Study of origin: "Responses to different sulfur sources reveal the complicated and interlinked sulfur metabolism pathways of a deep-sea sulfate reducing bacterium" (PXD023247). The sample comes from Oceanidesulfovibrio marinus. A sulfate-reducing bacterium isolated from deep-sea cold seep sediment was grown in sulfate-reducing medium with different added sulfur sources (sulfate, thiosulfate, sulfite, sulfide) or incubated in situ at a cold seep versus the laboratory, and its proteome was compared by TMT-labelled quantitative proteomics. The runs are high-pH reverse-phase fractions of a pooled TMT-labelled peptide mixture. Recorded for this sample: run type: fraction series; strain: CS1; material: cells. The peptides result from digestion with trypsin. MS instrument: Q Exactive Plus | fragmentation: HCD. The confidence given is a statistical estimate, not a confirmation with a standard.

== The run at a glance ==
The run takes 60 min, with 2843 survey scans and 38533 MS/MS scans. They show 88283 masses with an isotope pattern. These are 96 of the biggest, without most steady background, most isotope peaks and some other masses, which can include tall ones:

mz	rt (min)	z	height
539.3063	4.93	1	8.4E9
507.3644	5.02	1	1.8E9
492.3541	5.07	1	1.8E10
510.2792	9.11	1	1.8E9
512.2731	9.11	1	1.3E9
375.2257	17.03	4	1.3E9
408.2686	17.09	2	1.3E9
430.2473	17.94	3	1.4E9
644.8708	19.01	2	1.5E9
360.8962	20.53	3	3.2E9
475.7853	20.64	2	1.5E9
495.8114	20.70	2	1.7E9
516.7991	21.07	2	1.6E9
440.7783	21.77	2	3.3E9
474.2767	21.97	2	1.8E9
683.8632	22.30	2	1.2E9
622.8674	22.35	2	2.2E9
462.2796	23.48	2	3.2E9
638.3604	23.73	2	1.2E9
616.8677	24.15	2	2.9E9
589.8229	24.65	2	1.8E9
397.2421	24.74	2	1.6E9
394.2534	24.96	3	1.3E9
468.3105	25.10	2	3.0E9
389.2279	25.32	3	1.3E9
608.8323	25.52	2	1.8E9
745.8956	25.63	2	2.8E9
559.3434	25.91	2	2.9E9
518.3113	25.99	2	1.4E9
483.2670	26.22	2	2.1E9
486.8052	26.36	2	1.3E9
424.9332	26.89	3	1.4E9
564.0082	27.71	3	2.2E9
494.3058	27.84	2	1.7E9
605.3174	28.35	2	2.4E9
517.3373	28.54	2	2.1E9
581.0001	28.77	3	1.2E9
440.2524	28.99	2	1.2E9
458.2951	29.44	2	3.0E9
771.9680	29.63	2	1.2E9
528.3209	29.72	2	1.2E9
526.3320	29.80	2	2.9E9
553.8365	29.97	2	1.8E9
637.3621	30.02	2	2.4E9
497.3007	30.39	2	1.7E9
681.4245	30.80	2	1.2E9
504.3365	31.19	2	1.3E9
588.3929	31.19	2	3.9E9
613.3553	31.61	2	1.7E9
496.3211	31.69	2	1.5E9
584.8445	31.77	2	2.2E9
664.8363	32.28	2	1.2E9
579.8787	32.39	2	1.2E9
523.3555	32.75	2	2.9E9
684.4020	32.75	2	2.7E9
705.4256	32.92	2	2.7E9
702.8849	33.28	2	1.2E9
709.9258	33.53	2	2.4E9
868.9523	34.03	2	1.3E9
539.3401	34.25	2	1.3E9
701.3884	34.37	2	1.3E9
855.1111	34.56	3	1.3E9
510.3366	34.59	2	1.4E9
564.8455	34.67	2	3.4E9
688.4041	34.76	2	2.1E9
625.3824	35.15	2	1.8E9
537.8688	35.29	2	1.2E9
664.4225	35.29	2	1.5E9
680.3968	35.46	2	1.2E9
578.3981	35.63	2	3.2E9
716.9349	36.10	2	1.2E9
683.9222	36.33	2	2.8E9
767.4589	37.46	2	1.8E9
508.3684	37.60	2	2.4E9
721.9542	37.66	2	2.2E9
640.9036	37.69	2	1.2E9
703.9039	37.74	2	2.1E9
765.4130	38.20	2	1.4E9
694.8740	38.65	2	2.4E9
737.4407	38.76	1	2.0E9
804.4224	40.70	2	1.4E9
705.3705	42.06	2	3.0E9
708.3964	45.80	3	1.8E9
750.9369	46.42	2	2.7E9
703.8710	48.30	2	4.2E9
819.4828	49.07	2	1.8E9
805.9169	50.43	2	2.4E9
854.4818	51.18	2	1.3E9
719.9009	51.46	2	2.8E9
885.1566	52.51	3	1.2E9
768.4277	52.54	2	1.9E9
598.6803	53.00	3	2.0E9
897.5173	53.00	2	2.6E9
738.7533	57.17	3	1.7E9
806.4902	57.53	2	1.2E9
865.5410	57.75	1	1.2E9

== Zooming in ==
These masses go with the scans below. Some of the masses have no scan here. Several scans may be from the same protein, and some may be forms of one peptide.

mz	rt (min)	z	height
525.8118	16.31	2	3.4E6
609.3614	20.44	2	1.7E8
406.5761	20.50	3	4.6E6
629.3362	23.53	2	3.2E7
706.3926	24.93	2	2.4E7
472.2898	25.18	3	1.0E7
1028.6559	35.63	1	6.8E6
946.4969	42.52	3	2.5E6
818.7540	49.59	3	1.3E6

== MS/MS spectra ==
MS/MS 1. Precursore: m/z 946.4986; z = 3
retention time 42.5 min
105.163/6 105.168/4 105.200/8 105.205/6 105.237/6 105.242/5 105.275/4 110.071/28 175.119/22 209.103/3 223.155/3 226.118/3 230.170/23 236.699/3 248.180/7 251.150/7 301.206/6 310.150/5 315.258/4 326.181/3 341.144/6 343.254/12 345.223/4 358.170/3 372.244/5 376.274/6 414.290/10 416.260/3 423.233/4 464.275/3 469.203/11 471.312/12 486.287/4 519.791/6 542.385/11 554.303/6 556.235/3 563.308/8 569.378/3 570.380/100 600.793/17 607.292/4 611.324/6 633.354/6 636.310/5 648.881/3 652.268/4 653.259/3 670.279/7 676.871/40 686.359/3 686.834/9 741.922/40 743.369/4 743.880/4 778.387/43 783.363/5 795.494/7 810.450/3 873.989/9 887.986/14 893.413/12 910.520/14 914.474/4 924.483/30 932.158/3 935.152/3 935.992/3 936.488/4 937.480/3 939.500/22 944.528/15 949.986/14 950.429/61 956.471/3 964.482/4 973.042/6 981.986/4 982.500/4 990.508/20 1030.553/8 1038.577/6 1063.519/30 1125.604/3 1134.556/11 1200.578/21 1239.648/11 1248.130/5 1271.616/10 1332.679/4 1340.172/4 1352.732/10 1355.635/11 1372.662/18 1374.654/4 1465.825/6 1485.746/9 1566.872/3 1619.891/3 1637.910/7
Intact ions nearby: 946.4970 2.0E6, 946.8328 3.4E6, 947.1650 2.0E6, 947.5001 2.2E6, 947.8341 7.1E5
Peptide matches:
1. [+229.1629]-LAGVPQDQSNIITAHLGN[+0.9840]GSSMAAVR 99%
From: Acetate kinase (ackA, A0A6P1ZHA9)
Peak assignments:
b4+: 570.38
y10+: 950.43
y8+: 778.39
y11+: 1063.52
imm(H): 110.07
cleaved tag: 230.17
y1+: 175.12
y12+: 1200.58
y14+: 1372.66
y12++: 600.79
b16++: 944.53
b15++: 887.99
b7+: 910.52
b3+: 471.31
b1+: 343.25
y9+: 893.41
b10+: 1239.65
y22++: 1134.56
y14-NH3+: 1355.64
internal PQDQ: 469.20
a4+: 542.39
b11+: 1352.73
y13+: 1271.62
b2+: 414.29
y15+: 1485.75
y14++: 686.83
b18++: 1030.55
b6+: 795.49
b14+: 1637.91
internal HL: 251.15
internal PQDQSN: 670.28
b8+: 1038.58
internal PQD: 341.14
b12+: 1465.83
b17++: 973.04
y25++: 1248.13
internal TAH: 310.15
y13++: 636.31
a1+: 315.26
y15++: 743.37
y19++: 964.48
y3+: 345.22
internal ITAH: 423.23
internal PQ: 226.12
internal HL-CO: 223.16
internal AH: 209.10
b13+: 1566.87
b9+: 1125.60
y4+: 416.26
internal PQDQS: 556.24
b14-H2O+: 1619.89

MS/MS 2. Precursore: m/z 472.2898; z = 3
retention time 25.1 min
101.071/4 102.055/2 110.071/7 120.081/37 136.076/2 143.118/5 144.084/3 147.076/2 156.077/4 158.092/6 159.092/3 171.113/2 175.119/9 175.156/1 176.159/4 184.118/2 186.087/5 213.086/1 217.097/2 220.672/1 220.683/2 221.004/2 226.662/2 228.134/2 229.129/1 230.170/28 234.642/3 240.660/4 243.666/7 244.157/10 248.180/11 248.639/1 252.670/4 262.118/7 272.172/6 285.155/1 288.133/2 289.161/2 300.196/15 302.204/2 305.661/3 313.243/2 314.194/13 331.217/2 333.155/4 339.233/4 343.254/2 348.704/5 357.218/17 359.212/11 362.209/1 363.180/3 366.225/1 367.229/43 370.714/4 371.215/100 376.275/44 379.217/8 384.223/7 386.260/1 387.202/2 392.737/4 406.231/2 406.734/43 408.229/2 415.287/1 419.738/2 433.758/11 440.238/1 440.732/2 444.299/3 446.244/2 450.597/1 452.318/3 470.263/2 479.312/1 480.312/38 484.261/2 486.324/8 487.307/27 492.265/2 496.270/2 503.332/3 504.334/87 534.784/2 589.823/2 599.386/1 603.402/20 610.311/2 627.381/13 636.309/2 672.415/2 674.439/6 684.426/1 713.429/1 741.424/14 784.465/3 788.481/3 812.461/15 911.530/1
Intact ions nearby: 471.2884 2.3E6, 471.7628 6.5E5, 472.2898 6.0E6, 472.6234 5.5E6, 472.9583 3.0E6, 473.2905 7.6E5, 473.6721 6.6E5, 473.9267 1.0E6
Peptide matches:
1. [+229.1629]-HIFNAVQK[+229.1629] 99%
From: (2Fe-2S)-binding protein (E8L03_10670, A0ABX6NFI6)
Peak assignments:
b4++: 371.22
y2+: 504.33
y1+: 376.28
b1+: 367.23
b5++: 406.73
b2+: 480.31
imm(F): 120.08
cleaved tag: 230.17
y2-NH3+: 487.31
y3+: 603.40
b5+: 812.46
b4+: 741.42
b3++: 314.19
b3+: 627.38
y2-NH3++: 244.16
y2-H2O+: 486.32
internal FN: 262.12
imm(H): 110.07
y4+: 674.44
internal NA-CO: 158.09
internal AV-CO: 143.12
internal NA: 186.09
internal FNA: 333.16
y2++: 252.67
imm(Q): 101.07
a1+: 339.23
b2++: 240.66
a2+: 452.32
a5+: 784.47
y5+: 788.48
internal AV: 171.11
y3++: 302.20
b1++: 184.12
internal VQ: 228.13
b6+: 911.53
internal NAV: 285.16
a3+: 599.39
a4+: 713.43
b4-H2O++: 362.21

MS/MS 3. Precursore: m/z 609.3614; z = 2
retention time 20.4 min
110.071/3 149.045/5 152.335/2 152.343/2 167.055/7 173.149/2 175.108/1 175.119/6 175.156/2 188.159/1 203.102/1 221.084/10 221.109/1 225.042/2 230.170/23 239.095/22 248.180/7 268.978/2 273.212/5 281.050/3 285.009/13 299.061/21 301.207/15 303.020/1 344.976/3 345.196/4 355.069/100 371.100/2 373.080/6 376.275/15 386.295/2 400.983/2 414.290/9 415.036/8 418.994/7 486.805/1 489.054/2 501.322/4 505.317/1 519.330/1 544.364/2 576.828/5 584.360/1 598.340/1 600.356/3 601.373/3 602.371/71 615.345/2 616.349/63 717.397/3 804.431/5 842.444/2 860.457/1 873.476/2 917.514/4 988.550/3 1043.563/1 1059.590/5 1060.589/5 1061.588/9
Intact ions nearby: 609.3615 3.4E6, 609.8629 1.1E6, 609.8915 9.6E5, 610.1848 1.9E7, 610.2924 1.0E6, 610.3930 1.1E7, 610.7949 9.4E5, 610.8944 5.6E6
Peptide matches:
1. [+229.1629]-ALSDPEK[+229.1629] 99%
From: Acetate kinase (ackA, A0A6P1ZHA9)
Peak assignments:
y3+: 602.37
b4+: 616.35
cleaved tag: 230.17
y1+: 376.28
b1+: 301.21
b2+: 414.29
a1+: 273.21
y5+: 804.43
b3+: 501.32
y6+: 917.51
precursor-H2O++: 600.36
y4+: 717.40
a2+: 386.30
b6+: 842.44
b4-H2O+: 598.34
y3-H2O+: 584.36
y2+: 505.32

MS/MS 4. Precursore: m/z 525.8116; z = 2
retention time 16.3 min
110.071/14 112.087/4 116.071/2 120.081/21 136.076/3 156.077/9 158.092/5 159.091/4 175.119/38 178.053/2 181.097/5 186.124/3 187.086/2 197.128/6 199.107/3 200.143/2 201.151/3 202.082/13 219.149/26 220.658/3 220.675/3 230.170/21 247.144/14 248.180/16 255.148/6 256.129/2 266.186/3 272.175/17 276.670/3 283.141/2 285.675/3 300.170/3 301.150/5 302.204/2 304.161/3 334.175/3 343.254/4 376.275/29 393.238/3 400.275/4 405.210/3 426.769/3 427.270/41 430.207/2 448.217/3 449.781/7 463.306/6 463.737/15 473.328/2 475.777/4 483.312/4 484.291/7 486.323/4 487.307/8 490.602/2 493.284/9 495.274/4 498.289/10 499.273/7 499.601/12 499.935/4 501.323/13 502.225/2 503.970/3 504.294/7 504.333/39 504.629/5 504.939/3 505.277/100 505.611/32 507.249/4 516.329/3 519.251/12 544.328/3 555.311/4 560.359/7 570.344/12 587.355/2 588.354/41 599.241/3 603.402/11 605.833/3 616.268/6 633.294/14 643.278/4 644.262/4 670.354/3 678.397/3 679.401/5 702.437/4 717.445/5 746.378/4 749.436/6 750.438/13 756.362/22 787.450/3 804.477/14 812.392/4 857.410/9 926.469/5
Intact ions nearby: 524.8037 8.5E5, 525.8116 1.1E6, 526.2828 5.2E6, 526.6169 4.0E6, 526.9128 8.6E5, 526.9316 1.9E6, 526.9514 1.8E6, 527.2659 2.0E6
Peptide matches:
1. VFSNVQK[+229.1629] 98%
From: Beta-ketoacyl-[acyl-carrier-protein] synthase III (fabH, A0ABX6NDF6)
Peak assignments:
y2+: 504.33
y1+: 376.28
a2+: 219.15
cleaved tag: 230.17
imm(F): 120.08
b2+: 247.14
y5+: 804.48
y3+: 603.40
y2-NH3+: 487.31
y4+: 717.45
y2-H2O+: 486.32
y5-NH3+: 787.45
b3+: 334.18
b4+: 448.22
b4-H2O+: 430.21

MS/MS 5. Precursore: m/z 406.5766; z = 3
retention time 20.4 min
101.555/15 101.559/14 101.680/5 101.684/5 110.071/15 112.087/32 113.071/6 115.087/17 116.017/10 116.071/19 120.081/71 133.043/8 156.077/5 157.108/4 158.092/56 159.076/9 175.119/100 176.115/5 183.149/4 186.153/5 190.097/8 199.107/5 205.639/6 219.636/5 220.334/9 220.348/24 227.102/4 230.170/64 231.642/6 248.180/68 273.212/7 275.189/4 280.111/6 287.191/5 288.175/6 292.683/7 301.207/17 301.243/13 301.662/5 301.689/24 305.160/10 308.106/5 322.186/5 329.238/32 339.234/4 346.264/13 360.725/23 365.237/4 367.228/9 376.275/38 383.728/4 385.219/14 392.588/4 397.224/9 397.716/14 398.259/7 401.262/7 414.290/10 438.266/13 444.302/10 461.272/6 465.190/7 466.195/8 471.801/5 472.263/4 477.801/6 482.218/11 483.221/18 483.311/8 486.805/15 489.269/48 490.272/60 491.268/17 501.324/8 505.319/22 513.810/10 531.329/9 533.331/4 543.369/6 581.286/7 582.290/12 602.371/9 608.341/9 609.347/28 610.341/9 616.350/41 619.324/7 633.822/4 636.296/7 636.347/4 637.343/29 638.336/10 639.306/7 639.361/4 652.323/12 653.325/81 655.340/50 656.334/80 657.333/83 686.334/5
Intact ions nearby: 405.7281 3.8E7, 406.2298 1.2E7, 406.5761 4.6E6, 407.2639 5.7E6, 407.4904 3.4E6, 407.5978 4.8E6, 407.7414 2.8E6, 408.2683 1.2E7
Same neutral mass as scan 3, at another charge and at about the same time. Shared peaks include scan 3's b1+, b2+, b3+, b4+, y1+, y2+ and y3+.
Peptide matches:
1. [+229.1629]-ALSDPEK[+229.1629] 90%
From: Acetate kinase (ackA, A0A6P1ZHA9)
Peak assignments:
cleaved tag: 230.17
b4+: 616.35
y1+: 376.28
y3++: 301.69
y2+: 505.32
b1+: 301.21
b2+: 414.29
y3+: 602.37
b3+: 501.32
b3-H2O+: 483.31
a1+: 273.21
y3-H2O++: 292.68

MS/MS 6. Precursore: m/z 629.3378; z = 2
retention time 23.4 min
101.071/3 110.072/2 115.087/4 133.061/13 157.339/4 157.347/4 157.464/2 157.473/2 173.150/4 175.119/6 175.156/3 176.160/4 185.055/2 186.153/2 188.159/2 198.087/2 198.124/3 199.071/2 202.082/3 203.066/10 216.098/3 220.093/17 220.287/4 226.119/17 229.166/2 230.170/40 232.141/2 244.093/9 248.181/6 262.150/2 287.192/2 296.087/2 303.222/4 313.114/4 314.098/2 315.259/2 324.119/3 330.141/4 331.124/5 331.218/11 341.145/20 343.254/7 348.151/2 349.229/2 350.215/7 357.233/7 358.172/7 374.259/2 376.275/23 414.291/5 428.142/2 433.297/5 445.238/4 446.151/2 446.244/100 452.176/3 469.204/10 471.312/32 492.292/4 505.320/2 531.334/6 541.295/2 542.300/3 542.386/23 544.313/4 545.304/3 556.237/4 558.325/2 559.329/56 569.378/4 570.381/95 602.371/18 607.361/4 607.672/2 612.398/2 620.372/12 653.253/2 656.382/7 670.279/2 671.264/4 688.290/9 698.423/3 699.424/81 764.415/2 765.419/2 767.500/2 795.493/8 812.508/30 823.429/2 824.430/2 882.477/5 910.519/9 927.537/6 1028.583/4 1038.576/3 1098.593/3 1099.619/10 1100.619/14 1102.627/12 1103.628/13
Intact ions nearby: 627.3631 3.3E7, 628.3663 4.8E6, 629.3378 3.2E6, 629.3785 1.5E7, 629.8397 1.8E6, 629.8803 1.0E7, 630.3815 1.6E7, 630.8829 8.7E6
Compared with scan 1, the neutral mass is about 1579.81 Da lighter. The peaks in common include that scan's b1+, b2+, b3+, b4+, b6+, b7+ and b8+.
Peptide matches:
1. [+229.1629]-LAGVPQDQSN 99%
From: Acetate kinase (ackA, A0A6P1ZHA9)
Peak assignments:
b4+: 570.38
cleaved tag: 230.17
b3+: 471.31
a4+: 542.39
internal PQD: 341.15
y2+: 220.09
y1+: 133.06
y2-NH3+: 203.07
internal PQDQ: 469.20
y6+: 688.29
b7+: 910.52
b6+: 795.49
b1+: 343.25
b2+: 414.29
y3-NH3+: 331.12
y6-NH3+: 671.26
internal PQDQS: 556.24
y3-H2O+: 330.14
imm(Q): 101.07
b8+: 1038.58
y2-H2O+: 202.08
a1+: 315.26
y6-H2O+: 670.28
y4-NH3+: 446.15
y3+: 348.15
a6+: 767.50

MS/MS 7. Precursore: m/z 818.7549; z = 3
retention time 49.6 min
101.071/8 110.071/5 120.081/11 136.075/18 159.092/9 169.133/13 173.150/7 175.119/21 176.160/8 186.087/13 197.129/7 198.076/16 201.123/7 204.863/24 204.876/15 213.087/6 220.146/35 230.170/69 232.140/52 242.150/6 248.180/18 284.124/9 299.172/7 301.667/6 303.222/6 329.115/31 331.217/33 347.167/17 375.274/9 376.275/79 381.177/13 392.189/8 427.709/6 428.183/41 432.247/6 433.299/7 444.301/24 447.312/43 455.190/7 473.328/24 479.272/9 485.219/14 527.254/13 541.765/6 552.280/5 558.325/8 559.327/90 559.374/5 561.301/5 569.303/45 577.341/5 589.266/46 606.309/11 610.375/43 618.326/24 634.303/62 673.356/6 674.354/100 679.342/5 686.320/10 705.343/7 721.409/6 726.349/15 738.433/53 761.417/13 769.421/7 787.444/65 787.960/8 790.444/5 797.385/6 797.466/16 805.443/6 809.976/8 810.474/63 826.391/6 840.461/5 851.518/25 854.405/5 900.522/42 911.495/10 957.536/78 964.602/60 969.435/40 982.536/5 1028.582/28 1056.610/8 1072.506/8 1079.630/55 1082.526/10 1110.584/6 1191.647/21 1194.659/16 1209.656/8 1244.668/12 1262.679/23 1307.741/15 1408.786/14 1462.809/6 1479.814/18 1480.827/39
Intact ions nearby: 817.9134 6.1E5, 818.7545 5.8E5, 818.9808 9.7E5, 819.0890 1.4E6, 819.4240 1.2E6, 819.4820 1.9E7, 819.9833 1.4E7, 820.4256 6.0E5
Peptide matches:
1. [+229.1629]-DEDPPADIQGMVPVSITIN[+0.9840]GR 99%
From: (2Fe-2S)-binding protein (E8L03_10670, A0ABX6NFI6)
Peak assignments:
y9+: 957.54
cleaved tag: 230.17
y2+: 232.14
b3+: 589.27
b7+: 969.44
y1+: 175.12
y3+: 347.17
y7+: 761.42
y12+: 1244.67
b4+: 686.32
b8+: 1082.53
y9++: 479.27
imm(Q): 101.07
y10+: 1056.61
b6+: 854.41
y5+: 561.30

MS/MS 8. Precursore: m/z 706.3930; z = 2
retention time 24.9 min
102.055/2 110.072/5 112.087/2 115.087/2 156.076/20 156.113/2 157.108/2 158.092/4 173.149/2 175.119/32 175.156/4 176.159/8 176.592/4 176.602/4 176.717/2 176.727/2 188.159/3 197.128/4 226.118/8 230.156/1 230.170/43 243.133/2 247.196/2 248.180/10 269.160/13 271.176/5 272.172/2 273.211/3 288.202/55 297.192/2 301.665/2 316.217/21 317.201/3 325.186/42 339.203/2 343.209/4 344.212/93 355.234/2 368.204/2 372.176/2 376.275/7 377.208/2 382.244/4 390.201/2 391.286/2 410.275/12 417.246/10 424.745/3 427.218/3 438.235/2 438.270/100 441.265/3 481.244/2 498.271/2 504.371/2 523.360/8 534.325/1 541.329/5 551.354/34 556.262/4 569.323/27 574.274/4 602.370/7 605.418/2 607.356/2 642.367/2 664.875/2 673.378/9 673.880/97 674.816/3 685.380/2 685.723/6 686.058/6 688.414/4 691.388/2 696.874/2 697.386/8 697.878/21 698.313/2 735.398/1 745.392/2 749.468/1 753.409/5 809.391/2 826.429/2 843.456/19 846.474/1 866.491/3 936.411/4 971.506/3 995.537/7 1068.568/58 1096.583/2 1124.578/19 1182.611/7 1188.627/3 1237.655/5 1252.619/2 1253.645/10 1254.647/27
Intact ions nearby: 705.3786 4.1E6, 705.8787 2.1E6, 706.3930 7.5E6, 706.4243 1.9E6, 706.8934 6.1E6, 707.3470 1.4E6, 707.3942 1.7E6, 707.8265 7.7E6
Peptide matches:
1. [+229.1629]-NPQPSLEEIR 99%
From: (2Fe-2S)-binding protein (E8L03_10670, A0ABX6NFI6)
Peak assignments:
b1+: 344.21
y9+: 1068.57
y2+: 288.20
cleaved tag: 230.17
y1+: 175.12
b3+: 569.32
a1+: 316.22
precursor-NH3++: 697.88
b8+: 1124.58
y7+: 843.46
y3+: 417.25
precursor-H2O++: 697.39
internal PQ: 226.12
b7+: 995.54
y2-NH3+: 271.18
b9+: 1237.66
a3+: 541.33
b5+: 753.41
internal PSLEE: 556.26
y1-NH3+: 158.09
y8+: 971.51
b2+: 441.27
internal PSLE: 427.22
b6+: 866.49
a8+: 1096.58
imm(E): 102.06
y7-NH3+: 826.43
internal LEE: 372.18
y1-H2O+: 157.11
internal LE: 243.13
imm(R-NH3): 112.09
b5-H2O+: 735.40

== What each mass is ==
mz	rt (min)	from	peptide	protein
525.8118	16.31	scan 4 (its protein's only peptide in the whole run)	VFSNVQK[+229.1629]	fabH (rests on one peptide)
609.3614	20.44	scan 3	[+229.1629]-ALSDPEK[+229.1629]	ackA
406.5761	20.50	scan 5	[+229.1629]-ALSDPEK[+229.1629]	ackA
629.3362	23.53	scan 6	[+229.1629]-LAGVPQDQSN	ackA
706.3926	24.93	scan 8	[+229.1629]-NPQPSLEEIR	(2Fe-2S)-binding protein (A0ABX6NFI6)
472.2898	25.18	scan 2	[+229.1629]-HIFNAVQK[+229.1629]	(2Fe-2S)-binding protein (A0ABX6NFI6)
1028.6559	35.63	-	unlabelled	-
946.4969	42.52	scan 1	[+229.1629]-LAGVPQDQSNIITAHLGN[+0.9840]GSSMAAVR	ackA
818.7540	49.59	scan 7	[+229.1629]-DEDPPADIQGMVPVSITIN[+0.9840]GR	(2Fe-2S)-binding protein (A0ABX6NFI6)

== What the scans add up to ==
- Scans 1, 3, 5 and 6: 3 peptides of Acetate kinase (ackA, A0A6P1ZHA9). These scans cover residues 77-83 and 201-226 of its 404 residues.
- Scans 2, 7 and 8: 3 peptides of (2Fe-2S)-binding protein (E8L03_10670, A0ABX6NFI6). These scans cover residues 59-79, 186-195 and 210-217 of its 223 residues.